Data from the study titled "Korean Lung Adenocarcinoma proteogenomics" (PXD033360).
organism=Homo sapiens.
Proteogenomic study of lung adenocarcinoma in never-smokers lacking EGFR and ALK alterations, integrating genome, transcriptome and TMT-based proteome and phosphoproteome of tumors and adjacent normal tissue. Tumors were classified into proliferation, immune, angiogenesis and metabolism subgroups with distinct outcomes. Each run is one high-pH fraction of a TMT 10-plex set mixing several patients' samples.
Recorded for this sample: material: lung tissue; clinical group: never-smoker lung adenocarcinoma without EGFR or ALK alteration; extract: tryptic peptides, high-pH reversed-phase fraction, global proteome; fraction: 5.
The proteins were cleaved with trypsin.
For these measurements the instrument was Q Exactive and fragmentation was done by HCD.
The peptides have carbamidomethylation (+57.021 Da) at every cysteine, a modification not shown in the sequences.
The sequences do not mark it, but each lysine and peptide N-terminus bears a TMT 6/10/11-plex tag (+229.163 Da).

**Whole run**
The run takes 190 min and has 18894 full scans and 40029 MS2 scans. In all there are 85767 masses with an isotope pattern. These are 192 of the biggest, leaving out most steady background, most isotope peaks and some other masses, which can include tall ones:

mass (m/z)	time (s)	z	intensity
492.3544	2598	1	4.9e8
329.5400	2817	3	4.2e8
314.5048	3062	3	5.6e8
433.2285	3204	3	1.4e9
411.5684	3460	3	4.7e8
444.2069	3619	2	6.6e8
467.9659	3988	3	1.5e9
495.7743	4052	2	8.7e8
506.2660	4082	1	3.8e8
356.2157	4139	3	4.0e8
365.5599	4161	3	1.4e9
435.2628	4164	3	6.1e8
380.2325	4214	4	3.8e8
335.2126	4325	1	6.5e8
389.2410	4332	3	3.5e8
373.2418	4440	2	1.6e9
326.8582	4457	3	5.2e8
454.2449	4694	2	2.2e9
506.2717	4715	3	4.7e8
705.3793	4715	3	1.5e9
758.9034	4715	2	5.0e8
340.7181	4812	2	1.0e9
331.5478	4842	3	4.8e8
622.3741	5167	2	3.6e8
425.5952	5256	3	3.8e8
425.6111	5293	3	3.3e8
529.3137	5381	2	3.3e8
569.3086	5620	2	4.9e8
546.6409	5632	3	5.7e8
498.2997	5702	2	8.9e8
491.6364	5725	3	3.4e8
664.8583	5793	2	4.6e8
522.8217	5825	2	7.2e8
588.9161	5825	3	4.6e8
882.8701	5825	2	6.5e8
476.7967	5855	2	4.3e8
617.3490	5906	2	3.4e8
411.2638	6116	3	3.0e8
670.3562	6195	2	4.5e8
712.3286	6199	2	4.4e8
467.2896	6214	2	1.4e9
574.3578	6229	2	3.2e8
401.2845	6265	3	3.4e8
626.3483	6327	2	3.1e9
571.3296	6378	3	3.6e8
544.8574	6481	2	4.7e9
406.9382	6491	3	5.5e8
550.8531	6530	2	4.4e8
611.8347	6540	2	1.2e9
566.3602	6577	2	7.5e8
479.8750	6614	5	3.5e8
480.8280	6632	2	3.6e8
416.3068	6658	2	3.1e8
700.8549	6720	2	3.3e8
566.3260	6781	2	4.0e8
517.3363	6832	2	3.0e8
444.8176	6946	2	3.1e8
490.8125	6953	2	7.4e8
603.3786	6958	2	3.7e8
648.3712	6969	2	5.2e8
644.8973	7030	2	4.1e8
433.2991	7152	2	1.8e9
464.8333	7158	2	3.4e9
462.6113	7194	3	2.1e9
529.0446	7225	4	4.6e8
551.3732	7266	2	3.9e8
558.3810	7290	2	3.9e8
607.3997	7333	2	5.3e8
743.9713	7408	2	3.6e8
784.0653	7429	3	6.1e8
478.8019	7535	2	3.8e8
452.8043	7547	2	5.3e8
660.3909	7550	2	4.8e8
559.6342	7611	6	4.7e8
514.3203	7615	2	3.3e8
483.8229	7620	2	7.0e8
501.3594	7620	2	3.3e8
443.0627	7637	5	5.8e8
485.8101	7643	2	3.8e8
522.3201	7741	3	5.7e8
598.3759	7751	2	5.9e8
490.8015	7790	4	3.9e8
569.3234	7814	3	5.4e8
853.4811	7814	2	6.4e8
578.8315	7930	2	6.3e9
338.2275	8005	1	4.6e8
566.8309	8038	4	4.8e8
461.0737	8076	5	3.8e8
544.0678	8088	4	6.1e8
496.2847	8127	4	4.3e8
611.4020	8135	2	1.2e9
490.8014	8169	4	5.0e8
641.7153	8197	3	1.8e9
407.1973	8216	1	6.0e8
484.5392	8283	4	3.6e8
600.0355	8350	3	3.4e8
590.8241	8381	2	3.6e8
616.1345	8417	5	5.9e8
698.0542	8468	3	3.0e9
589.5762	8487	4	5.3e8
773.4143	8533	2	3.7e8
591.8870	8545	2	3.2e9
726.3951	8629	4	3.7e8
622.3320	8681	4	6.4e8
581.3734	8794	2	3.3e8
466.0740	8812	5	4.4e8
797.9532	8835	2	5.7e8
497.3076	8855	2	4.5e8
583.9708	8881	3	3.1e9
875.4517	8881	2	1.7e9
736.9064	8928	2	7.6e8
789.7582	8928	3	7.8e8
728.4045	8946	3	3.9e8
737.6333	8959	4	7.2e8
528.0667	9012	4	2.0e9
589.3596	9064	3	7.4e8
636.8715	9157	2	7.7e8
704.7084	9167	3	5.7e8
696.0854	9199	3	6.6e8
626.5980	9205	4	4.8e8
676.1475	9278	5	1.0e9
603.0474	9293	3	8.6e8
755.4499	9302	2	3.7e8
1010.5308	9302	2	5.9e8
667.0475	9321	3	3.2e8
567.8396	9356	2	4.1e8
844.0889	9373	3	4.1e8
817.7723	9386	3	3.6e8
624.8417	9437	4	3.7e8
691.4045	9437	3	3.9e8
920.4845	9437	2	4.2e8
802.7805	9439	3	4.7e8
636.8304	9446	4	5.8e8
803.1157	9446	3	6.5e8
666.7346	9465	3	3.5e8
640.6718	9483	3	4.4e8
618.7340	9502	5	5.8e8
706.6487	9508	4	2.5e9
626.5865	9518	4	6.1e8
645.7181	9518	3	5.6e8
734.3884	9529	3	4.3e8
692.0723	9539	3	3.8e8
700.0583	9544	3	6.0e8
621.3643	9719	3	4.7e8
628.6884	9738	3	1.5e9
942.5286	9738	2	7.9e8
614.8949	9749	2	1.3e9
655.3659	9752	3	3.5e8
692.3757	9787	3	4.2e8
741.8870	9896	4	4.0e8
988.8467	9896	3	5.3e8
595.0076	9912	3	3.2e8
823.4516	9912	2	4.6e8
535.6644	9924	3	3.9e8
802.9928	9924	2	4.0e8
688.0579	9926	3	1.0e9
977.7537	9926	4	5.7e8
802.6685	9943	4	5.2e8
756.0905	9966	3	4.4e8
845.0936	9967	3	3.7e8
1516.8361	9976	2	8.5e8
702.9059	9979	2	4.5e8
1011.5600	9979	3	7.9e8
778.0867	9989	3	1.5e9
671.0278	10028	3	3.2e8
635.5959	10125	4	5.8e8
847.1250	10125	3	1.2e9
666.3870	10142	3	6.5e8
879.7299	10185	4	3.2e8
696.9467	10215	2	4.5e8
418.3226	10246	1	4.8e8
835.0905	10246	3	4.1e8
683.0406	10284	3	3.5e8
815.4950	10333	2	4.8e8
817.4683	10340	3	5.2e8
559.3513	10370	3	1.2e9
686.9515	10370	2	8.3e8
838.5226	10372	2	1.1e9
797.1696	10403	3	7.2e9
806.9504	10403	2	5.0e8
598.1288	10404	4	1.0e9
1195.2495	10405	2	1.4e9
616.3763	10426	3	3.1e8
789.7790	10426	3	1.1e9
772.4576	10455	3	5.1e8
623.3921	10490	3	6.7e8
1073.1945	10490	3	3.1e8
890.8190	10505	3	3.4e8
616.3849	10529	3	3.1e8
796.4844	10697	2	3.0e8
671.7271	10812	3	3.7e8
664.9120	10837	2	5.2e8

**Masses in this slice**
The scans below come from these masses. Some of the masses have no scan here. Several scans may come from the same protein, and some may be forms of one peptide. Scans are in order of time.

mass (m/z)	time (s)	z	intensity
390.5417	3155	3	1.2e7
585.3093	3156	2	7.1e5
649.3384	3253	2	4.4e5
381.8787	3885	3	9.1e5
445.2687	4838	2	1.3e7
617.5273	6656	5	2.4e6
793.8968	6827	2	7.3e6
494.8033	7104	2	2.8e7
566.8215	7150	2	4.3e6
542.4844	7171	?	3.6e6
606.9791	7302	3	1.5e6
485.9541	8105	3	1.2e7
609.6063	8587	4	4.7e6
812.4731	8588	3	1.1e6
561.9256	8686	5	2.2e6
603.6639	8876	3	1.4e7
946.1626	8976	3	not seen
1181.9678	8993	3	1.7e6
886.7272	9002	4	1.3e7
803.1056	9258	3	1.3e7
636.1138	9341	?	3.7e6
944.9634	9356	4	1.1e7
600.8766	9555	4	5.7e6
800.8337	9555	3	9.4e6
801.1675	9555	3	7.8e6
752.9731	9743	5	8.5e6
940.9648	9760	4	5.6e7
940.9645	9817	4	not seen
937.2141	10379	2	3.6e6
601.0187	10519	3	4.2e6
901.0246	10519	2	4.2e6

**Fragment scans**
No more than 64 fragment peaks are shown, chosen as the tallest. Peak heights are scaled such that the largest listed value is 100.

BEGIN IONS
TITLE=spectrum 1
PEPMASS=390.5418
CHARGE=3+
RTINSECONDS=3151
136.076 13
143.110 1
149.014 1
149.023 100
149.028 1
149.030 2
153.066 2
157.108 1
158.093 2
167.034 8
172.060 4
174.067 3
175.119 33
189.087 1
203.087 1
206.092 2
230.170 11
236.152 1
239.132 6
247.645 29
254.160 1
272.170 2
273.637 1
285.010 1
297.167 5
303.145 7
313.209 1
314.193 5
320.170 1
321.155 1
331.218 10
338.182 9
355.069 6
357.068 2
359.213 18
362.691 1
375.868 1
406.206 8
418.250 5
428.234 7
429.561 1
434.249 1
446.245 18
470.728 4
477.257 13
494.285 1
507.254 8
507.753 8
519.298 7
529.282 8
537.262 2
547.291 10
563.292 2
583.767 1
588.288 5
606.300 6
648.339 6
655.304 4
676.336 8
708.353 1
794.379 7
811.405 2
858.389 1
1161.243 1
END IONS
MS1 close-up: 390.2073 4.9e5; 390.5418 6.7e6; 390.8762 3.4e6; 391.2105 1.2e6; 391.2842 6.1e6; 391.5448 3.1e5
Assignments: immonium Y = 136.076, y1-H2O = 157.108, y1-NH3 = 158.093, y1 = 175.119, internal ST = 189.087, tag ion = 230.170, y3-NH3^2+ = 239.132, y3^2+ = 247.645, y2-H2O = 313.209, y2-NH3 = 314.193, internal YR = 320.170, y2 = 331.218, b1 = 359.213, y5^2+ = 362.691, y6^2+ = 406.206, a2 = 418.250, b2-H2O = 428.234, b2 = 446.245, y3-NH3 = 477.257, y3 = 494.285, a3 = 519.298, b3-H2O = 529.282, b3 = 547.291, y4-NH3 = 606.300, a4 = 648.339, b4 = 676.336, y6-NH3 = 794.379, y6 = 811.405
Potential peptides:
1) ESTEYRR, 99%
Source protein: Vimentin (VIM, P08670)

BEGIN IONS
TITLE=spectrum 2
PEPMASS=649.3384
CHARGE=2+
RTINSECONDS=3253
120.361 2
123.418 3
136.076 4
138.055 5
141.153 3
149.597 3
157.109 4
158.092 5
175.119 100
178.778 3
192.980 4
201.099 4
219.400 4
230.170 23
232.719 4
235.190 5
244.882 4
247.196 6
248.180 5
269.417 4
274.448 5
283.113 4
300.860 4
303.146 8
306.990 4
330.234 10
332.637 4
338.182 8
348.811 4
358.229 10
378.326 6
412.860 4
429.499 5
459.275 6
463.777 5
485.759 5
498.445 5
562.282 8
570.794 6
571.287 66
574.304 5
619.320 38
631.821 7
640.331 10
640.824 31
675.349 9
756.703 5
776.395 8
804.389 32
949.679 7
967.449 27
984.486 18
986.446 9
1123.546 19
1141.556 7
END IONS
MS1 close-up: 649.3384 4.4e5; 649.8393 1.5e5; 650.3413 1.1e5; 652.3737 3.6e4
Compared with scan 1, this peptide measures about 128.06 Da heavier. Recurring here: scan 1's y1. Moved by the same mass: that scan's b2 to 574.304 (b3 here), b3 to 675.349 (b4 here), b4 to 804.389 (b5 here).
Assignments: immonium Y = 136.076, y1-H2O = 157.109, y1-NH3 = 158.092, y1 = 175.119, tag ion = 230.170, a1 = 330.234, b1 = 358.229, a2 = 459.275, b7^2+ = 562.282, b3 = 574.304, prec-H2O^2+ = 640.331, prec-NH3^2+ = 640.824, b4 = 675.349, a5 = 776.395, b5 = 804.389, b6 = 967.449, b7 = 1123.546
Potential peptides:
1) QESTEYRR, 90%
Source protein: Vimentin (VIM, P08670)

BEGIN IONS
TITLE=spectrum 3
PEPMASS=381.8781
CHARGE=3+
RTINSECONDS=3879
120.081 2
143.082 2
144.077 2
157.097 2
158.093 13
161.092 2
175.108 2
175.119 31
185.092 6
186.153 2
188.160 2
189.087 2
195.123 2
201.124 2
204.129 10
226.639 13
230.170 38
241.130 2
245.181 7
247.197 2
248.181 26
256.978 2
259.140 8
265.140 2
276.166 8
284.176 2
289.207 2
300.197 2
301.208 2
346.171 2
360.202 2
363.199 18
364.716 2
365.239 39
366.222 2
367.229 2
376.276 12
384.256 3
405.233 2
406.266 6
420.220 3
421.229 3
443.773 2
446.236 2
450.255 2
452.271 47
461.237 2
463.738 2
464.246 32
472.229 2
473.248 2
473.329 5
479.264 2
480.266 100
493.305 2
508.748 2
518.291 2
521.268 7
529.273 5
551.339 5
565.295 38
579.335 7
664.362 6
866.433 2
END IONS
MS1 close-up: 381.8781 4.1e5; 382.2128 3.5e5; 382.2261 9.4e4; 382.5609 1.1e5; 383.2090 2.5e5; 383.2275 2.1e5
Assignments: y1-NH3 = 158.093, internal TS-CO = 161.092, y1 = 175.119, internal TS = 189.087, internal VT = 201.124, tag ion = 230.170, y2-NH3 = 259.140, y2 = 276.166, a1 = 289.207, y3-NH3 = 346.171, y3 = 363.199, y4-H2O = 446.236, a2 = 452.271, y4 = 464.246, b2 = 480.266, a3 = 551.339, y5 = 565.295, b3 = 579.335, y6 = 664.362
Potential peptides:
1) SYVTTSTR, 99%
Source protein: Vimentin (VIM, P08670)

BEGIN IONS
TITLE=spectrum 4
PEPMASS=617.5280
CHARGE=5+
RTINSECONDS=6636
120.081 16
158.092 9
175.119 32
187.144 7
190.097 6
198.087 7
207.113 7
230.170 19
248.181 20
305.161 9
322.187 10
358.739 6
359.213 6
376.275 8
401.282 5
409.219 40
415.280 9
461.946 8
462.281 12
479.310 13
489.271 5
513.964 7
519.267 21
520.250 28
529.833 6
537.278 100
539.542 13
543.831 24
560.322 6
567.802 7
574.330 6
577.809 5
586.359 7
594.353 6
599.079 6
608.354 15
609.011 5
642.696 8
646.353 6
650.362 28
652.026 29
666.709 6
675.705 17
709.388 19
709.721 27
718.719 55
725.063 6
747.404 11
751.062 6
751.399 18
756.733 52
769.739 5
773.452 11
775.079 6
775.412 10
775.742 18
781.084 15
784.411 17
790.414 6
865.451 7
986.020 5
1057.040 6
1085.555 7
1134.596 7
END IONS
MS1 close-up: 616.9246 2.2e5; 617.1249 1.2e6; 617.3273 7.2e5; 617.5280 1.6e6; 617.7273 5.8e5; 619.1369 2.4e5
Assignments: immonium F = 120.081, y1-NH3 = 158.092, y1 = 175.119, tag ion = 230.170, y2-NH3 = 305.161, y2 = 322.187, b2^2+ = 358.739, b1 = 359.213, y3 = 409.219, b3^2+ = 415.280, b4^2+ = 479.310, y4-H2O = 519.267, y4-NH3 = 520.250, y4 = 537.278, b5^2+ = 543.831, b6^2+ = 608.354, y5 = 650.362, y7 = 865.451
Potential peptides:
1) EKLQEEM[+15.9949]LQREEAENTLQSFR picked at isotope +1, 90%
Source protein: Vimentin (VIM, P08670)

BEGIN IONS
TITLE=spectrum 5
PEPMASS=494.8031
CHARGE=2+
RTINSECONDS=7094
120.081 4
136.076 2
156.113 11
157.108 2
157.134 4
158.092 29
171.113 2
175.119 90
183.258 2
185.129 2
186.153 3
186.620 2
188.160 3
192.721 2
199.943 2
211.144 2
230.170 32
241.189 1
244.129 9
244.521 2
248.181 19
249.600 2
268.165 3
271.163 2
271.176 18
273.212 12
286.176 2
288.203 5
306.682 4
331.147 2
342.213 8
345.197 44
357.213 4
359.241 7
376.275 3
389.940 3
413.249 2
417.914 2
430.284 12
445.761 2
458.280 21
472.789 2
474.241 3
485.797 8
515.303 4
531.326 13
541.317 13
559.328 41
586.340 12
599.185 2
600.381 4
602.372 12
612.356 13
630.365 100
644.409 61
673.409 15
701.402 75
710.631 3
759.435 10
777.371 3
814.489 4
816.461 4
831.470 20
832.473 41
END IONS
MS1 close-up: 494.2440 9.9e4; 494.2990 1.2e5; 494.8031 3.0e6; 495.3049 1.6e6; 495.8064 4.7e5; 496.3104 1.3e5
Assignments: y1-H2O = 157.108, internal AL-CO = 157.134, y1-NH3 = 158.092, y1 = 175.119, internal AL = 185.129, tag ion = 230.170, internal TAA = 244.129, internal LTA-H2O = 268.165, y2-NH3 = 271.176, internal LTA = 286.176, y2 = 288.203, y3-NH3 = 342.213, b1 = 345.197, internal LTAA = 357.213, y3 = 359.241, y4-NH3 = 413.249, b2 = 458.280, prec-H2O^2+ = 485.797, y5 = 531.326, b3-H2O = 541.317, b3 = 559.328, a4 = 602.372, b4-H2O = 612.356, b4 = 630.365, y6 = 644.409, a5 = 673.409, b5 = 701.402, b6 = 814.489
Potential peptides:
1) DLTAALR, 99%
Source protein: Vimentin (VIM, P08670) (or a close relative)

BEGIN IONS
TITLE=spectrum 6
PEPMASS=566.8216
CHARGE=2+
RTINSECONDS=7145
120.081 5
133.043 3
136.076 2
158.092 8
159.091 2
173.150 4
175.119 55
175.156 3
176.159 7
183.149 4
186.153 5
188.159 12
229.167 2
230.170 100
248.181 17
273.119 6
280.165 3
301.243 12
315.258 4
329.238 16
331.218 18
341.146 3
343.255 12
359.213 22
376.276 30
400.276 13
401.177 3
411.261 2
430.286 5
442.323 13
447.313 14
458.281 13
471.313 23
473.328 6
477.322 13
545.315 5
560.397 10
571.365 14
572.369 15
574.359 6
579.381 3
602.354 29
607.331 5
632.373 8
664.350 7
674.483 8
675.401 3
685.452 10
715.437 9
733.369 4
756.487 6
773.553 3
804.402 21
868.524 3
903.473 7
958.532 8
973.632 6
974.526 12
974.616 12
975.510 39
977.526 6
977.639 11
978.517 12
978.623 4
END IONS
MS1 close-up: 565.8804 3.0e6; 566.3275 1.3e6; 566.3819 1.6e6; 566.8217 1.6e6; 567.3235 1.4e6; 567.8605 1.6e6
Assignments: y1-NH3 = 158.092, y1 = 175.119, tag ion = 230.170, y2-NH3 = 273.119, a1 = 301.243, b1 = 329.238, b2 = 400.276, y3-NH3 = 401.177, b3 = 471.313, a4 = 574.359, b4 = 602.354, b5 = 715.437, y6 = 733.369, y7 = 804.402, b7 = 958.532
Potential peptides:
1) VAAMLQDR, 99%
Source protein: 17-beta-hydroxysteroid dehydrogenase type 2 (HSD17B2, P37059)

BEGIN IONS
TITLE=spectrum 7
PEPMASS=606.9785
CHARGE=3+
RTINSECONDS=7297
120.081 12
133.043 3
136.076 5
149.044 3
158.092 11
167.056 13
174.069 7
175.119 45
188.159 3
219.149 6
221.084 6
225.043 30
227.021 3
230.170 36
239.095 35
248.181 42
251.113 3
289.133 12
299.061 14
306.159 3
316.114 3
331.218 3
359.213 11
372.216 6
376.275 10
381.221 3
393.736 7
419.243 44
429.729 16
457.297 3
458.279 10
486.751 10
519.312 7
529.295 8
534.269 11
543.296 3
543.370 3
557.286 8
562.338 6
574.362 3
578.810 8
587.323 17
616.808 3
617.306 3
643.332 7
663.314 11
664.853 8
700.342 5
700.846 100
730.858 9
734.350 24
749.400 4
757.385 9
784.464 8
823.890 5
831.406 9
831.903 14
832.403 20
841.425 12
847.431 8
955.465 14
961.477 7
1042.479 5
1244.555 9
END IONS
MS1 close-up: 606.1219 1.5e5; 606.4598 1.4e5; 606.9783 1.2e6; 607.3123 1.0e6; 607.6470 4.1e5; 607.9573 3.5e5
Assignments: y1-NH3 = 158.092, y1 = 175.119, tag ion = 230.170, y2-NH3 = 289.133, y2 = 306.159, internal AED = 316.114, a1 = 331.218, b1 = 359.213, b4^2+ = 372.216, y3 = 419.243, b5^2+ = 429.729, b2 = 458.279, b6^2+ = 486.751, y4 = 534.269, b7^2+ = 543.296, b8^2+ = 578.810, b3 = 587.323, y10^2+ = 616.808, y10^2+ isotope = 617.306, b9^2+ = 643.332, y5 = 663.314, b10^2+ = 700.846, y12^2+ = 730.858, y6 = 734.350, b11^2+ = 757.385, b5-NH3 = 841.425, y7 = 847.431, b6-NH3 = 955.465, y8 = 961.477
Potential peptides:
1) EVERDNLAEDIMR, 99%
Source protein: Vimentin (VIM, P08670)

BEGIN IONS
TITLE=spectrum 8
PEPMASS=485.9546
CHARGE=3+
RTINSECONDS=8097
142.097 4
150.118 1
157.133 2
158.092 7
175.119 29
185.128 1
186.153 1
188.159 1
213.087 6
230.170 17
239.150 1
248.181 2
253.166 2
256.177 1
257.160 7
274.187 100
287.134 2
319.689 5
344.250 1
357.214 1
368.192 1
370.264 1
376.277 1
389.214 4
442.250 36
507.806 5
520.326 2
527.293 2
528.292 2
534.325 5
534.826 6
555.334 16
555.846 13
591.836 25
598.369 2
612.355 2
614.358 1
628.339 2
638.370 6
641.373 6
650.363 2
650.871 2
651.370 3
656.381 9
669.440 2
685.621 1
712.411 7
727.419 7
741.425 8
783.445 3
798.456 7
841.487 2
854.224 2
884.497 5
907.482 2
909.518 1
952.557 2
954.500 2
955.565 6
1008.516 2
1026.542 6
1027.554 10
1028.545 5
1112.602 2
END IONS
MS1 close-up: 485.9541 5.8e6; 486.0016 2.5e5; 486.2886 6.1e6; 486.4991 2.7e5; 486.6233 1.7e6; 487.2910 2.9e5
Assignments: internal AL-CO = 157.133, y1-NH3 = 158.092, y1 = 175.119, internal AL = 185.128, tag ion = 230.170, y2-H2O = 256.177, y2-NH3 = 257.160, y2 = 274.187, internal LTAA = 357.214, y3 = 389.214, b2 = 442.250, y9^2+ = 507.806, y4-NH3 = 528.292, b8^2+ = 534.325, b8^2+ isotope = 534.826, b3 = 555.334, b9^2+ = 591.836, b4-H2O = 638.370, b10^2+ = 641.373, b4 = 656.381, y6-NH3 = 712.411, b5 = 727.419, y7-NH3 = 783.445, b6 = 798.456, y8-NH3 = 884.497, y10-NH3 = 1112.602
Potential peptides:
1) PDLTAALRDVR, 99%
Source protein: Vimentin (VIM, P08670)

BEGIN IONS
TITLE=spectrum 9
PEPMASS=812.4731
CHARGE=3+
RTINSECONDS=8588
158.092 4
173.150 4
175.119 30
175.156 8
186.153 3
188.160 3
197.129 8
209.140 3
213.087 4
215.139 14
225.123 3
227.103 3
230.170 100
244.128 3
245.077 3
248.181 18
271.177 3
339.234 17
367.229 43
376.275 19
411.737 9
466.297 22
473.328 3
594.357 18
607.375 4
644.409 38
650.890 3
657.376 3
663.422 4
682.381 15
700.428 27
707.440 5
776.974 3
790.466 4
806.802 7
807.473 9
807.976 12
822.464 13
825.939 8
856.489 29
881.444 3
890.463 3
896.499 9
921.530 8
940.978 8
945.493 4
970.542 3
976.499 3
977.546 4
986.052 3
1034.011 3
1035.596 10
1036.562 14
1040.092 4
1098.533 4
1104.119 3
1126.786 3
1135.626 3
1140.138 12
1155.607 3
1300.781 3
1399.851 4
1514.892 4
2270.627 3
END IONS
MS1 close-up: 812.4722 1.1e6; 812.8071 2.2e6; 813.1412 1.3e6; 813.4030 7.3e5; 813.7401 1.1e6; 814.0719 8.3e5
Assignments: y1-NH3 = 158.092, y1 = 175.119, internal LT-H2O = 197.129, internal PD = 213.087, internal LT = 215.139, tag ion = 230.170, internal TAA = 244.128, y2-NH3 = 271.177, a1 = 339.234, b1 = 367.229, b5^2+ = 411.737, b2 = 466.297, b3 = 594.357, y9^2+ = 607.375, y6 = 644.409, y10^2+ = 650.890, y16^3+ = 657.376, y11^2+ = 700.428, b4 = 707.440, b10^2+ = 790.466, prec-NH3^3+ = 806.802, y13^2+ = 807.473, y13^2+ isotope = 807.976, b5 = 822.464, y8 = 856.489, b12^2+ = 896.499, b6 = 921.530, b7 = 1036.562, b8 = 1135.626, y10 = 1300.781, y11 = 1399.851, y12 = 1514.892
Potential peptides:
1) HVQIDVDVSKPDLTAALR, 99%
Source protein: Vimentin (VIM, P08670)

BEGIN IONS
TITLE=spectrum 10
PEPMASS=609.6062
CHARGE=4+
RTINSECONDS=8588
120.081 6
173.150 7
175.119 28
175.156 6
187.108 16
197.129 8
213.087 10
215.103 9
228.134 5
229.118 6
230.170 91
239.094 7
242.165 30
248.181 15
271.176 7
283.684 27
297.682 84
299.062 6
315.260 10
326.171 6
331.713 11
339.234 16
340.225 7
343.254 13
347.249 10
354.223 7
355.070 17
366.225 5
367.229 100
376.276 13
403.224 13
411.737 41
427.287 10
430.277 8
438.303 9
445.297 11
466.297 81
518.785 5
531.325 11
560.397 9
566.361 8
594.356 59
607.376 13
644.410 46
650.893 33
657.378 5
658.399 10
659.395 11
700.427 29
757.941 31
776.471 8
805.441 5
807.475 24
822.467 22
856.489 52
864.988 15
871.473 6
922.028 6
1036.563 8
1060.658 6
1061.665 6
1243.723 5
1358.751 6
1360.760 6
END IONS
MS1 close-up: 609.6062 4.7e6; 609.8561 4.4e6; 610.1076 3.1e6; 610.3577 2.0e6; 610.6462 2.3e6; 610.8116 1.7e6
Same neutral mass as scan 9, in a different charge state and at about the same time. Shared peaks include scan 9's y1, y6, y8, y9^2+, y10^2+, y11^2+, y13^2+ and y16^3+.
Assignments: y1 = 175.119, internal VS = 187.108, internal PD = 213.087, internal DV = 215.103, internal VQ = 228.134, internal ID = 229.118, tag ion = 230.170, y2-NH3 = 271.176, b3^2+ = 297.682, internal PDL = 326.171, a1 = 339.234, b4^2+ = 354.223, b1 = 367.229, b5-NH3^2+ = 403.224, b5^2+ = 411.737, internal SK-H2O = 427.287, y4 = 430.277, a2 = 438.303, internal SK = 445.297, b2 = 466.297, b7^2+ = 518.785, y5 = 531.325, a3 = 566.361, b3 = 594.356, y9^2+ = 607.376, y6 = 644.410, y10^2+ = 650.893, y16^3+ = 657.378, internal DVSK = 659.395, y11^2+ = 700.427, y12^2+ = 757.941, b5-NH3 = 805.441, y13^2+ = 807.475, b5 = 822.467, y8 = 856.489, y14^2+ = 864.988, b7 = 1036.563
Potential peptides:
1) HVQIDVDVSKPDLTAALR, 99%
Source protein: Vimentin (VIM, P08670)

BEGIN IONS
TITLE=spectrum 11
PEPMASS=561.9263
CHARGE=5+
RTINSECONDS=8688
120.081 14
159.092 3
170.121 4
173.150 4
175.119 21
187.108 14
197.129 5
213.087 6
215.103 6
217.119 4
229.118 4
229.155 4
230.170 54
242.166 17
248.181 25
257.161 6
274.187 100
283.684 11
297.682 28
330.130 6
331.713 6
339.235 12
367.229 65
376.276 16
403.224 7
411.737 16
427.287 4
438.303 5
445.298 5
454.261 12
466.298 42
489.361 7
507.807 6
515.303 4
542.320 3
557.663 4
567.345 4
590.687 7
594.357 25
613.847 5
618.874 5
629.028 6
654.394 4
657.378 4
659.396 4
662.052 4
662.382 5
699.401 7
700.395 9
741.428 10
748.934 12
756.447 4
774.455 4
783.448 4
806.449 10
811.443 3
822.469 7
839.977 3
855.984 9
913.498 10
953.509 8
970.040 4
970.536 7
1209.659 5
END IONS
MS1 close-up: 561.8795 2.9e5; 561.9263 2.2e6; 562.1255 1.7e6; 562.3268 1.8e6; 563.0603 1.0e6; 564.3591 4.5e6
Compared with scan 9, the neutral mass is about 370.20 Da heavier. Shared peaks include scan 9's b1, b2, b3, b5, b5^2+ and y1.
Assignments: y1 = 175.119, internal VS = 187.108, internal PD = 213.087, internal DV = 215.103, internal ID = 229.118, tag ion = 230.170, y2-NH3 = 257.161, y2 = 274.187, b3^2+ = 297.682, internal DVD = 330.130, a1 = 339.235, b1 = 367.229, b5-NH3^2+ = 403.224, b5^2+ = 411.737, internal SK-H2O = 427.287, a2 = 438.303, internal SK = 445.298, b2 = 466.298, y9^2+ = 507.807, y13^3+ = 557.663, y14^3+ = 590.687, b3 = 594.357, y11^2+ = 613.847, y15^3+ = 629.028, internal SKPD = 657.378, internal DVSK = 659.396, y16^3+ = 662.052, y16^3+ isotope = 662.382, y17^3+ = 700.395, y7-NH3 = 783.448, b5 = 822.469, y11-NH3 = 1209.659
Potential peptides:
1) HVQIDVDVSKPDLTAALRDVR, 99%
Source protein: Vimentin (VIM, P08670)

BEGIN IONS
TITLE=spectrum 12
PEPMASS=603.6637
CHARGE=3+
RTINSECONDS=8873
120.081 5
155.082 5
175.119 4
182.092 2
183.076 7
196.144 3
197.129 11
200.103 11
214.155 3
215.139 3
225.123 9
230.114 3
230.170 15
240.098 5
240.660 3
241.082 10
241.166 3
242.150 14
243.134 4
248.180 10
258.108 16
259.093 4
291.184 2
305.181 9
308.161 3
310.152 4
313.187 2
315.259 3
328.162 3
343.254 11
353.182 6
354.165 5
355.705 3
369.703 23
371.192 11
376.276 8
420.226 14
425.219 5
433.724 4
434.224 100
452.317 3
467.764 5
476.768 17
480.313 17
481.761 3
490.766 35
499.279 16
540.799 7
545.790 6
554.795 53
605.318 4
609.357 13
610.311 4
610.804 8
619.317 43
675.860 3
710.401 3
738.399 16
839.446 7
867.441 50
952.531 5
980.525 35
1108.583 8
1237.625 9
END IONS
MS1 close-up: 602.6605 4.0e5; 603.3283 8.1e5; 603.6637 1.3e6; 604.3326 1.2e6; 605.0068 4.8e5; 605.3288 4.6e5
Assignments: internal QA = 200.103, internal QE-CO = 230.114, tag ion = 230.170, internal QE-H2O = 240.098, b2^2+ = 240.660, internal EE-H2O = 241.082, y2-H2O = 242.150, y2-NH3 = 243.134, internal QE = 258.108, internal EE = 259.093, b3^2+ = 305.181, y3-H2O = 313.187, a1 = 315.259, internal QAQ = 328.162, b1 = 343.254, internal EIQ-H2O = 353.182, b4^2+ = 369.703, internal EIQ = 371.192, b5-H2O^2+ = 425.219, b5^2+ = 434.224, a2 = 452.317, b2 = 480.313, b6-H2O^2+ = 481.761, b6^2+ = 490.766, b7-H2O^2+ = 545.790, b7^2+ = 554.795, b3 = 609.357, b8-H2O^2+ = 610.311, b8-NH3^2+ = 610.804, b8^2+ = 619.317, b9^2+ = 675.860, a4 = 710.401, b4 = 738.399, a5 = 839.446, b5 = 867.441, a6 = 952.531, b6 = 980.525, b7 = 1108.583, b8 = 1237.625
Potential peptides:
1) LHEEEIQELQAQI, 90%
Source protein: Vimentin (VIM, P08670)

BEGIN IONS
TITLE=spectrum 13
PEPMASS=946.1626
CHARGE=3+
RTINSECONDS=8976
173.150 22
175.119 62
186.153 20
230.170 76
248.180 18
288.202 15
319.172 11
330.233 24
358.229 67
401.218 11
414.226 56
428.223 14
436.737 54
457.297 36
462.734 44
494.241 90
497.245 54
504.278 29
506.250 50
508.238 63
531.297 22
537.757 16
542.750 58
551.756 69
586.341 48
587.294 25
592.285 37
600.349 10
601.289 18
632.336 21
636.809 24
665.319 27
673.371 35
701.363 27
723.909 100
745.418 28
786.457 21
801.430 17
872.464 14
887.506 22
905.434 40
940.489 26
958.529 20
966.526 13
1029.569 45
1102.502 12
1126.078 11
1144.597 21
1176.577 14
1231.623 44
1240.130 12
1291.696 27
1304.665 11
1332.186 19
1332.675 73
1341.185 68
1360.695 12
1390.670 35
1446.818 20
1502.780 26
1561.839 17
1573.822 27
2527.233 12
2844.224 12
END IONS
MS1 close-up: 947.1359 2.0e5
Assignments: y1 = 175.119, tag ion = 230.170, a1 = 330.233, b1 = 358.229, b2 = 457.297, y4 = 504.278, b3 = 586.341, b4 = 673.371, y11^2+ = 723.909, b5 = 786.457, b6 = 887.506, y8 = 905.434, prec-NH3^3+ = 940.489, b13^2+ = 966.526, y18^2+ = 1126.078, b8 = 1176.577, y20-NH3^2+ = 1231.623, y20^2+ = 1240.130, b10 = 1390.670, y11 = 1446.818, y12 = 1561.839
Potential peptides:
1) QVQ[+0.9840]SLTCEVDALKGTNESLER, 99%
Source protein: Vimentin (VIM, P08670)

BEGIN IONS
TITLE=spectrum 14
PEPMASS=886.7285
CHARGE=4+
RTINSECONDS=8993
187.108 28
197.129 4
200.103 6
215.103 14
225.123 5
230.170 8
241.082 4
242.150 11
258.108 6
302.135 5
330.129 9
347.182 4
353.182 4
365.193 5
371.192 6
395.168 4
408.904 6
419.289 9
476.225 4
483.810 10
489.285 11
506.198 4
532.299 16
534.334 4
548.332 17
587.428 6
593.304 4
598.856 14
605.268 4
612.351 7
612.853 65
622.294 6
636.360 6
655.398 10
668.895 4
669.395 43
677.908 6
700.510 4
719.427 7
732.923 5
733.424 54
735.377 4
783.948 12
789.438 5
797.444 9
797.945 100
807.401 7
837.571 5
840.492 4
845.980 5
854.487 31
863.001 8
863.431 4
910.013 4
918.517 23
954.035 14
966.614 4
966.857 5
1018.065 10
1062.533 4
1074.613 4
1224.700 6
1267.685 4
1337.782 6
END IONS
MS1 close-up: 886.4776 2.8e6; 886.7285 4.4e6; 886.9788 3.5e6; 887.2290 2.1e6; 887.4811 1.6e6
Assignments: y2-H2O = 187.108, internal QA = 200.103, internal DV = 215.103, tag ion = 230.170, internal IQ = 242.150, internal QE = 258.108, y3-H2O = 302.135, internal DVD = 330.129, internal EIQ-H2O = 353.182, internal QHV = 365.193, internal EIQ = 371.192, internal EQH = 395.168, b6^3+ = 408.904, b3^2+ = 419.289, b4^2+ = 483.810, b8^3+ = 489.285, b9^3+ = 532.299, b5^2+ = 548.332, b1 = 587.428, b6^2+ = 612.853, b12^3+ = 636.360, b7^2+ = 669.395, b2 = 700.510, b8^2+ = 733.424, b9-NH3^2+ = 789.438, b9^2+ = 797.945, b3 = 837.571, b10-NH3^2+ = 845.980, b10^2+ = 854.487, b11^2+ = 918.517, b12^2+ = 954.035, b4 = 966.614, b13^2+ = 1018.065, b14^2+ = 1074.613, b6 = 1224.700, b7 = 1337.782
Potential peptides:
1) KLHEEEIQELQAQIQEQHVQIDVDVS, 90%
Source protein: Vimentin (VIM, P08670)

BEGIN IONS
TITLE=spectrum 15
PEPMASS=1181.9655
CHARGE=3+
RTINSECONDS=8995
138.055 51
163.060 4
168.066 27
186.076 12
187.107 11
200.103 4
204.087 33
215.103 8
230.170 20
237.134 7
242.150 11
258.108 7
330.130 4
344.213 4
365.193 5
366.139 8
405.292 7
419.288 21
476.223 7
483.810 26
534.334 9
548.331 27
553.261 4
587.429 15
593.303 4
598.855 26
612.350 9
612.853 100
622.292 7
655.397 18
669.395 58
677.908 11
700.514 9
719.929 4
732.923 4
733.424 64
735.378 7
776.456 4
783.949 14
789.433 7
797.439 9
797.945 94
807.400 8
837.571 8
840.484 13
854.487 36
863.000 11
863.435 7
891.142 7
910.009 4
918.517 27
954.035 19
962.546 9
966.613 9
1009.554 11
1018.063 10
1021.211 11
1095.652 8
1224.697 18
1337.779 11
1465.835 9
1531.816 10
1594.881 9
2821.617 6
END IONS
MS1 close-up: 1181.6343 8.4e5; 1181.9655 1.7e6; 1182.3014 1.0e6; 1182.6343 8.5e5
Same neutral mass as scan 14, at another charge and at about the same time. Shared peaks include scan 14's b7, b7^2+, b8^2+, b9^2+, b10^2+, b11^2+, b12^2+ and b13^2+.
Assignments: y2-H2O = 187.107, internal QA = 200.103, internal DV = 215.103, tag ion = 230.170, internal HV = 237.134, internal IQ = 242.150, internal QE = 258.108, internal DVD = 330.130, internal QHV = 365.193, b3^2+ = 419.288, b4^2+ = 483.810, b5^2+ = 548.331, b1 = 587.429, b6^2+ = 612.853, b7^2+ = 669.395, b2 = 700.514, b8^2+ = 733.424, b9-NH3^2+ = 789.433, b9^2+ = 797.945, b3 = 837.571, b10^2+ = 854.487, b11-NH3^2+ = 910.009, b11^2+ = 918.517, b12^2+ = 954.035, b4 = 966.613, b13-NH3^2+ = 1009.554, b13^2+ = 1018.063, b5 = 1095.652, b6 = 1224.697, b7 = 1337.779, b8 = 1465.835, b9 = 1594.881
Potential peptides:
1) KLHEEEIQELQAQIQEQHVQIDVDVS, 99%
Source protein: Vimentin (VIM, P08670)

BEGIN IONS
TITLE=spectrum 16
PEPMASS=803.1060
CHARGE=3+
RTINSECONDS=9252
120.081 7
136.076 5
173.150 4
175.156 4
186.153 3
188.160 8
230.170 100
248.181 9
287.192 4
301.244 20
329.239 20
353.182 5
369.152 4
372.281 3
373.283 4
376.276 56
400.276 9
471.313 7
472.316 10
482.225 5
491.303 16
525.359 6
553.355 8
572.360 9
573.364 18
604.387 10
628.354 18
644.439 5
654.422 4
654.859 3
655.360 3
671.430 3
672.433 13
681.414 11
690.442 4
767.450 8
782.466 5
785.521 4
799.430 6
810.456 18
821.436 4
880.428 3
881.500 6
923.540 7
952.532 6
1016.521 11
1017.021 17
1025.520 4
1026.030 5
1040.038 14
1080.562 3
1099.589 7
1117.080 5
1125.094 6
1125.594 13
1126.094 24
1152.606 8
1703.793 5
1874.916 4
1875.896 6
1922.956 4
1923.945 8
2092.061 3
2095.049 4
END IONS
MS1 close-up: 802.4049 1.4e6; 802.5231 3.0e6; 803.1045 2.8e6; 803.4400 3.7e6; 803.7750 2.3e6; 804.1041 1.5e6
Assignments: immonium F = 120.081, immonium Y = 136.076, tag ion = 230.170, a1 = 301.244, b1 = 329.239, internal E[-18.0106]LQ = 353.182, y1 = 376.276, internal E[-18.0106]LQE = 482.225, y2 = 491.303, a3 = 525.359, b3 = 553.355, y3 = 604.387, y8^2+ = 628.354, b9^2+ = 654.859, b9^2+ isotope = 655.360, b4 = 681.414, y4 = 767.450, a5 = 782.466, y11^2+ = 799.430, b5 = 810.456, y5 = 881.500, b6 = 923.540, y6 = 952.532, b15^2+ = 1016.521, b15^2+ isotope = 1017.021, y15^2+ = 1040.038, y7 = 1099.589, b8 = 1152.606
Potential peptides:
1) VE[-18.0106]LQELNDRFANYIDK, 90%
Source protein: Vimentin (VIM, P08670)

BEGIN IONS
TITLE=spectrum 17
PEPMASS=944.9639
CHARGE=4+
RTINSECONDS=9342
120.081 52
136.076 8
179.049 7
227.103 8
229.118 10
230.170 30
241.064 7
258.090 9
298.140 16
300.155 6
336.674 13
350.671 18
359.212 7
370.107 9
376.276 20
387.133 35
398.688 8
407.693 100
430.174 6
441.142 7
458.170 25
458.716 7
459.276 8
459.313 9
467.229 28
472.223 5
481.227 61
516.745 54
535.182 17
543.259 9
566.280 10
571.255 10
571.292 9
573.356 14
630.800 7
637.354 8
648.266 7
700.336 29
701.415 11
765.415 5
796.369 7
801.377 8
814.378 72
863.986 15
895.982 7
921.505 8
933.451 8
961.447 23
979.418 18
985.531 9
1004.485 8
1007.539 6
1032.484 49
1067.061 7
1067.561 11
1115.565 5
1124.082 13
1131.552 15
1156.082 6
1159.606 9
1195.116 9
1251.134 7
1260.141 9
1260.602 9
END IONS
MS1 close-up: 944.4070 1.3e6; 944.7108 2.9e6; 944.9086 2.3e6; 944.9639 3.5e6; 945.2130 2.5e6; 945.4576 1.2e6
Assignments: immonium F = 120.081, immonium Y = 136.076, tag ion = 230.170, b1 = 359.212, y1 = 376.276, y2-CH4SO = 459.313, b3-CH4SO = 571.292, y3-CH4SO = 573.356, y3 = 637.354, b4-CH4SO = 700.336, y4-CH4SO = 701.415, y4 = 765.415, b5-CH4SO = 814.378, y13-CH4SO^2+ = 863.986, y13^2+ = 895.982, b6-CH4SO = 961.447, y6 = 1007.539, b7-CH4SO = 1032.484, y17-CH4SO^2+ = 1124.082, b8-CH4SO = 1131.552, y17^2+ = 1156.082, b9-CH4SO = 1260.602
Potential peptides:
1) EM[+15.9949]EENFAVEAANYQDTIGRLQDEIQNM[+15.9949]K, 90%
Source protein: Vimentin (VIM, P08670)

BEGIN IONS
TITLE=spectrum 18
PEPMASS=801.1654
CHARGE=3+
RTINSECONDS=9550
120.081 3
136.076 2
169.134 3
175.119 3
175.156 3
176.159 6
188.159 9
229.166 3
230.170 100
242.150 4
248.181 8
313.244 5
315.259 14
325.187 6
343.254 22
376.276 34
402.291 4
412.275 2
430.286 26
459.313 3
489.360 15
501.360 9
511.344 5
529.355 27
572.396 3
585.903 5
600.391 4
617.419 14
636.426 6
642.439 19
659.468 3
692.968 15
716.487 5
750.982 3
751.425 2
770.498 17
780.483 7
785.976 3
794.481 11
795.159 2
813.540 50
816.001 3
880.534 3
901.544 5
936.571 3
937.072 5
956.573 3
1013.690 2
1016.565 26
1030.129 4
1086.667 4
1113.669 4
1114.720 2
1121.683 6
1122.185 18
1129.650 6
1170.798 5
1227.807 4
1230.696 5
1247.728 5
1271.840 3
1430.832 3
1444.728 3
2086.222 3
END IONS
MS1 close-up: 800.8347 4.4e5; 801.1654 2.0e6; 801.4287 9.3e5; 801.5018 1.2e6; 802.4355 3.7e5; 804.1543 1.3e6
Assignments: tag ion = 230.170, internal LQ = 242.150, a1 = 315.259, internal PVQ = 325.187, b1 = 343.254, y1 = 376.276, a2 = 402.291, b2-H2O = 412.275, b2 = 430.286, internal TK = 459.313, y2 = 489.360, a3 = 501.360, b3-H2O = 511.344, b3 = 529.355, internal ITK = 572.396, y6^2+ = 585.903, y3-NH3 = 600.391, y3 = 617.419, y7^2+ = 636.426, b4 = 642.439, y8^2+ = 692.968, y4 = 716.487, b5 = 770.498, b10^2+ = 794.481, prec-NH3^3+ = 795.159, y5 = 813.540, y10^2+ = 816.001, b6 = 901.544, y12^2+ = 936.571, y12^2+ isotope = 937.072, b13^2+ = 956.573, b7 = 1016.565, b8 = 1129.650, y6 = 1170.798, b9 = 1230.696, y7 = 1271.840
Potential peptides:
1) LSVLQMDITKPVQIK picked at isotope +1, 99%
Source protein: 17-beta-hydroxysteroid dehydrogenase type 2 (HSD17B2, P37059)

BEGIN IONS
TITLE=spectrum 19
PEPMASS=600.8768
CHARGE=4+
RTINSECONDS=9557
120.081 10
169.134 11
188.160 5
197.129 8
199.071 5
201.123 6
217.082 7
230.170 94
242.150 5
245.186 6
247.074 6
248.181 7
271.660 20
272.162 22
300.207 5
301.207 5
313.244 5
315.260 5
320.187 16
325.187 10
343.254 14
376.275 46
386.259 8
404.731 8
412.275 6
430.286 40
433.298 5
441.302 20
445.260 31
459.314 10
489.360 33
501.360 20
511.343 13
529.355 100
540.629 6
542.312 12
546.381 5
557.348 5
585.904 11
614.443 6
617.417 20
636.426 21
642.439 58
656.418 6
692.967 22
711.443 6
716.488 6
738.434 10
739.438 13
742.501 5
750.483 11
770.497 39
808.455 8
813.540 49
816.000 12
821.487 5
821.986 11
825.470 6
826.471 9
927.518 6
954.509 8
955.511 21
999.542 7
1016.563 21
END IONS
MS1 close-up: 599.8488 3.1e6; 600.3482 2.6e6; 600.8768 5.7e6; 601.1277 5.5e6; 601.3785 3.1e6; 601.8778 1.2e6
Assignments: internal PV-CO = 169.134, internal PV = 197.129, tag ion = 230.170, internal LQ = 242.150, y2^2+ = 245.186, internal MD = 247.074, a1 = 315.260, internal PVQ = 325.187, b1 = 343.254, y1 = 376.275, b2-H2O = 412.275, b2 = 430.286, internal TK-H2O = 441.302, internal TK = 459.314, y2 = 489.360, a3 = 501.360, b3-H2O = 511.343, b3 = 529.355, y6^2+ = 585.904, a4 = 614.443, y3 = 617.417, y7^2+ = 636.426, b4 = 642.439, y8^2+ = 692.967, y4 = 716.488, a5 = 742.501, y9^2+ = 750.483, b5 = 770.497, y5 = 813.540, y10^2+ = 816.000, b7-NH3 = 999.542, b7 = 1016.563
Potential peptides:
1) LSVLQMDITKPVQIK, 99%
Source protein: 17-beta-hydroxysteroid dehydrogenase type 2 (HSD17B2, P37059)

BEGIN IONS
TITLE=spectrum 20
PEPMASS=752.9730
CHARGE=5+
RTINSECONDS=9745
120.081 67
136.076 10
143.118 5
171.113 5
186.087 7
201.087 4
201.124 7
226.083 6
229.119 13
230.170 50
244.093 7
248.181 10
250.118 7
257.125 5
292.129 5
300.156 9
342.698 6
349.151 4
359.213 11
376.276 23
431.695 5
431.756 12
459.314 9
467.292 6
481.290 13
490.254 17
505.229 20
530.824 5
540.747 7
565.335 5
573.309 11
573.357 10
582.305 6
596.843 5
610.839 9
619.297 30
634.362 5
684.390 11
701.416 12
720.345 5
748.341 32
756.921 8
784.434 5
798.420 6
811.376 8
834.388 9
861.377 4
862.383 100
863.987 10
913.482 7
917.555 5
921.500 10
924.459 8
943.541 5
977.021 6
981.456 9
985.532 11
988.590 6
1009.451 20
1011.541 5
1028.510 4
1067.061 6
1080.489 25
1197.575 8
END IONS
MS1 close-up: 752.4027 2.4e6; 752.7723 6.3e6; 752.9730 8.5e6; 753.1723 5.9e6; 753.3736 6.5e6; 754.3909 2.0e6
Assignments: immonium F = 120.081, immonium Y = 136.076, internal AV-CO = 143.118, internal AV = 171.113, internal AN = 186.087, internal EA = 201.087, internal VE-CO = 201.124, internal EN-H2O = 226.083, internal VE = 229.119, tag ion = 230.170, internal EN = 244.093, internal AAN = 257.125, internal YQ = 292.129, internal AVE = 300.156, internal ANY = 349.151, b1 = 359.213, y1 = 376.276, y2-CH4SO = 459.314, b2 = 490.254, y3-CH4SO = 573.357, b3 = 619.297, y4-CH4SO = 701.416, a4 = 720.345, b4 = 748.341, a5 = 834.388, b5 = 862.383, y6-CH4SO = 943.541, a6 = 981.456, b6 = 1009.451, b7 = 1080.489
Potential peptides:
1) EMEENFAVEAANYQDTIGRLQDEIQNM[+15.9949]K, 90%
Source protein: Vimentin (VIM, P08670)

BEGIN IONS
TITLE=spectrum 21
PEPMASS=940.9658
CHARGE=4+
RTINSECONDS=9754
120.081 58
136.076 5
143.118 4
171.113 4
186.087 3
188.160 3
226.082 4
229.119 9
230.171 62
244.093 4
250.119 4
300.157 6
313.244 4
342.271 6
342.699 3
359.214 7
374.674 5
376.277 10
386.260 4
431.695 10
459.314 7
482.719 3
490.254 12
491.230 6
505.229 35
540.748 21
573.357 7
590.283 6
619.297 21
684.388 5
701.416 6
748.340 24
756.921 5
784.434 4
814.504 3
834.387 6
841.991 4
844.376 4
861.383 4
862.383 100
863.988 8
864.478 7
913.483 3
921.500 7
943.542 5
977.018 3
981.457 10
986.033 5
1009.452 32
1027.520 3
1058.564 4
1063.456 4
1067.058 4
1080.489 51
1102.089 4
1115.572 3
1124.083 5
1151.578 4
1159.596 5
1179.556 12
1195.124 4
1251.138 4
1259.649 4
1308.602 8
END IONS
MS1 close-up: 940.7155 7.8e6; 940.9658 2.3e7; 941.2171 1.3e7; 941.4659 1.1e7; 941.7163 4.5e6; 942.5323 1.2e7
Same neutral mass as scan 20, in a different charge state and at about the same time. Recurring here: that scan's b1, b2, b3, b4, b5, b6, b7 and y1.
Assignments: immonium F = 120.081, immonium Y = 136.076, internal AV-CO = 143.118, internal AV = 171.113, internal AN = 186.087, internal EN-H2O = 226.082, internal VE = 229.119, tag ion = 230.171, internal EN = 244.093, internal AVE = 300.157, b1 = 359.214, y1 = 376.277, y2-CH4SO = 459.314, b2 = 490.254, y3-CH4SO = 573.357, b3 = 619.297, y4-CH4SO = 701.416, b4 = 748.340, y5-CH4SO = 814.504, a5 = 834.387, b5-H2O = 844.376, b5 = 862.383, y6-CH4SO = 943.542, a6 = 981.457, b6 = 1009.452, y7-CH4SO = 1058.564, b7-NH3 = 1063.456, b7 = 1080.489, b8 = 1179.556, b9 = 1308.602
Potential peptides:
1) EMEENFAVEAANYQDTIGRLQDEIQNM[+15.9949]K, 90%
Source protein: Vimentin (VIM, P08670)

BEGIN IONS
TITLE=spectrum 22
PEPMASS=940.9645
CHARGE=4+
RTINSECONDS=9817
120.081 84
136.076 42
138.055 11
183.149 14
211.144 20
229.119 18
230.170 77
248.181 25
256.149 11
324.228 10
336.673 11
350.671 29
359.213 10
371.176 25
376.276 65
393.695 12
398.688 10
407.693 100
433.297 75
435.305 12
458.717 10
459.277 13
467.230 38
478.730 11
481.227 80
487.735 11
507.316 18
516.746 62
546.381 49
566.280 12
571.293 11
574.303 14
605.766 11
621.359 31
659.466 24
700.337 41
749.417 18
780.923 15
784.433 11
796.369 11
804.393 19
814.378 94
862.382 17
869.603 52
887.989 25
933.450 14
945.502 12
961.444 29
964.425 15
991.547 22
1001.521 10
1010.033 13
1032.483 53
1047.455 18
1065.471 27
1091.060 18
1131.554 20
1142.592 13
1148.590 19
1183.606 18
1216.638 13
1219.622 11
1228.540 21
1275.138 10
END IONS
Relative to scan 17, this peptide measures about 16.00 Da lighter. The peaks in common include that scan's b1 and y1. Shifted by that mass, divided by the ion's charge: that scan's y3 to 621.359, y4 to 749.417, y6 to 991.547, y13^2+ to 887.989.
Assignments: immonium F = 120.081, immonium Y = 136.076, tag ion = 230.170, b1 = 359.213, y1 = 376.276, y2 = 507.316, b3-CH4SO = 571.293, y3 = 621.359, b4-CH4SO = 700.337, y4 = 749.417, y11^2+ = 780.923, b5-CH4SO = 814.378, y13^2+ = 887.989, y14^2+ = 945.502, b6-CH4SO = 961.444, y6 = 991.547, b7-CH4SO = 1032.483, y16^2+ = 1091.060, b8-CH4SO = 1131.554, y18^2+ = 1183.606, y20-NH3^2+ = 1275.138
Potential peptides:
1) EM[+15.9949]EENFAVEAANYQDTIGRLQDEIQNMK, 90%
Source protein: Vimentin (VIM, P08670)

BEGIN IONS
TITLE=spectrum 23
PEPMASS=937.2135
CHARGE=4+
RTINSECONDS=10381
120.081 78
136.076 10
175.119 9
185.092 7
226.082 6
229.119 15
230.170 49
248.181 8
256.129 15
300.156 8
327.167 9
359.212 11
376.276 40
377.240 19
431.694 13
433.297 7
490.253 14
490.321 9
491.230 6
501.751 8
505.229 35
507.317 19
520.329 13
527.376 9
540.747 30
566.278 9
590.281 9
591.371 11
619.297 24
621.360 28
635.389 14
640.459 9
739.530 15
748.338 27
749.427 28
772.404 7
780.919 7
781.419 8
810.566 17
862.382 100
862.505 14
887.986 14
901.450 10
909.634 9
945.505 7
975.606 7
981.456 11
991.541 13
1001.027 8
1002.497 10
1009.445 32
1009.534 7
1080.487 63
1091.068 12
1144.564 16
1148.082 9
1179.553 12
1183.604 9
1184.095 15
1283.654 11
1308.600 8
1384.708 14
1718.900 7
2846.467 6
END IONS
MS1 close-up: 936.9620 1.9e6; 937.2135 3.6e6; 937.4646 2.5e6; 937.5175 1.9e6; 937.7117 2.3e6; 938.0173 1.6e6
Assignments: immonium F = 120.081, immonium Y = 136.076, internal VE = 229.119, tag ion = 230.170, internal AVE = 300.156, b1 = 359.212, y1 = 376.276, b2 = 490.253, y2 = 507.317, b3 = 619.297, y3 = 621.360, b4 = 748.338, y4 = 749.427, y11-NH3^2+ = 772.404, y11^2+ = 780.919, y11^2+ isotope = 781.419, b5 = 862.382, y5 = 862.505, y13^2+ = 887.986, y14^2+ = 945.505, a6 = 981.456, y6 = 991.541, y15-NH3^2+ = 1001.027, b6 = 1009.445, y15^2+ = 1009.534, b7 = 1080.487, y16^2+ = 1091.068, y17^2+ = 1148.082, b8 = 1179.553, y18^2+ = 1183.604, y20^2+ = 1283.654, b9 = 1308.600
Potential peptides:
1) EMEENFAVEAANYQDTIGRLQDEIQNMK picked at isotope +1, 99%
Source protein: Vimentin (VIM, P08670)

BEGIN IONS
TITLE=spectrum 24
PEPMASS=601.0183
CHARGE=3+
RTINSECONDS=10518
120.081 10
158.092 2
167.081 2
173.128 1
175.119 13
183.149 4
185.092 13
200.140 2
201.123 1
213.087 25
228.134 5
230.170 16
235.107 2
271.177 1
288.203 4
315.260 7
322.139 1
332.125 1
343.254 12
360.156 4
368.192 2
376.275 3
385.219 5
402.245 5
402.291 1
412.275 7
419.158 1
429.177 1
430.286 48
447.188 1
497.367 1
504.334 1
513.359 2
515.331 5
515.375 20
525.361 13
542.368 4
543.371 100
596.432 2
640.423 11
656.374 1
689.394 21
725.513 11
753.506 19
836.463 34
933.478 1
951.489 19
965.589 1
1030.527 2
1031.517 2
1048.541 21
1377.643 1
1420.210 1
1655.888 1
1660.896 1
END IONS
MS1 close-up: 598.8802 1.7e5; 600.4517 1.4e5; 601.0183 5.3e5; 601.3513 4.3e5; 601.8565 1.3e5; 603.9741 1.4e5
Assignments: immonium F = 120.081, y1-NH3 = 158.092, internal SL-CO = 173.128, y1 = 175.119, internal PN[+0.9840]-CO = 185.092, internal LN-CO = 200.140, internal SL = 201.123, internal PN[+0.9840] = 213.087, internal LN = 228.134, tag ion = 230.170, internal FS = 235.107, y2-NH3 = 271.177, y2 = 288.203, a1 = 315.260, internal FSS = 322.139, b1 = 343.254, internal PN[+0.9840]F = 360.156, y3-NH3 = 385.219, y3 = 402.245, a2 = 402.291, b2-H2O = 412.275, b2 = 430.286, internal PN[+0.9840]FS = 447.188, y4 = 515.331, a3 = 515.375, b3-H2O = 525.361, b3 = 543.371, b4 = 640.423, y6 = 689.394, a5 = 725.513, b5 = 753.506, y7 = 836.463, y8-H2O = 933.478, y8 = 951.489, b7 = 965.589, y9-H2O = 1030.527, y9-NH3 = 1031.517, y9 = 1048.541
Potential peptides:
1) ISLPLPN[+0.9840]FSSLNLR, 99%
Source protein: Vimentin (VIM, P08670)

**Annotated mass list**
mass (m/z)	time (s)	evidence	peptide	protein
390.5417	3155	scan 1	ESTEYRR	VIM
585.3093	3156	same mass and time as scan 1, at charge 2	ESTEYRR	VIM
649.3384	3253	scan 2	QESTEYRR	VIM
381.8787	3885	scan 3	SYVTTSTR	VIM
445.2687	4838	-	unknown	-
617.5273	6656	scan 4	EKLQEEM[+15.9949]LQREEAENTLQSFR picked at isotope +1	VIM
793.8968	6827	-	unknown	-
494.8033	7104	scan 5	DLTAALR	VIM (or a close relative)
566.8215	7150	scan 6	VAAMLQDR	HSD17B2
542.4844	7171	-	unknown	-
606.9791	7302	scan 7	EVERDNLAEDIMR	VIM
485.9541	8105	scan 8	PDLTAALRDVR	VIM
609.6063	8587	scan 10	HVQIDVDVSKPDLTAALR	VIM
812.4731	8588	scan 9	HVQIDVDVSKPDLTAALR	VIM
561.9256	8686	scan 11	HVQIDVDVSKPDLTAALRDVR	VIM
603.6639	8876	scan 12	LHEEEIQELQAQI	VIM
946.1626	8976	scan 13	QVQ[+0.9840]SLTCEVDALKGTNESLER	VIM
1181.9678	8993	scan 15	KLHEEEIQELQAQIQEQHVQIDVDVS	VIM
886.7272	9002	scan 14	KLHEEEIQELQAQIQEQHVQIDVDVS	VIM
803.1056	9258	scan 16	VE[-18.0106]LQELNDRFANYIDK	VIM
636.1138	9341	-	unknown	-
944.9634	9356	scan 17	EM[+15.9949]EENFAVEAANYQDTIGRLQDEIQNM[+15.9949]K	VIM
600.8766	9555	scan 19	LSVLQMDITKPVQIK	HSD17B2
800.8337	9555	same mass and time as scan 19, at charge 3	LSVLQMDITKPVQIK	HSD17B2
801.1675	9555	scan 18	LSVLQMDITKPVQIK picked at isotope +1	HSD17B2
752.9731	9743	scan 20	EMEENFAVEAANYQDTIGRLQDEIQNM[+15.9949]K	VIM
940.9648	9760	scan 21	EMEENFAVEAANYQDTIGRLQDEIQNM[+15.9949]K	VIM
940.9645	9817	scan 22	EM[+15.9949]EENFAVEAANYQDTIGRLQDEIQNMK	VIM
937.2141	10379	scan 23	EMEENFAVEAANYQDTIGRLQDEIQNMK picked at isotope +1	VIM
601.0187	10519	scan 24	ISLPLPN[+0.9840]FSSLNLR	VIM
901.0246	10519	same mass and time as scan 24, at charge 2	ISLPLPN[+0.9840]FSSLNLR	VIM

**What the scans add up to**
- Scans 1, 2, 3, 4, 5, 7, 8, 9, 10, 11, 12, 13, 14, 15, 16, 17, 20, 21, 22, 23 and 24: 15 peptides of Vimentin (VIM, P08670). These scans cover residues 29-36, 105-120, 172-184, 187-207, 236-273, 314-342, 346-373 and 411-424 of its 466 residues. 1 of the peptides could also come from a close relative.
- Scans 6, 18 and 19: 2 peptides of 17-beta-hydroxysteroid dehydrogenase type 2 (HSD17B2, P37059). These scans cover residues 132-146 and 152-159 of its 387 residues.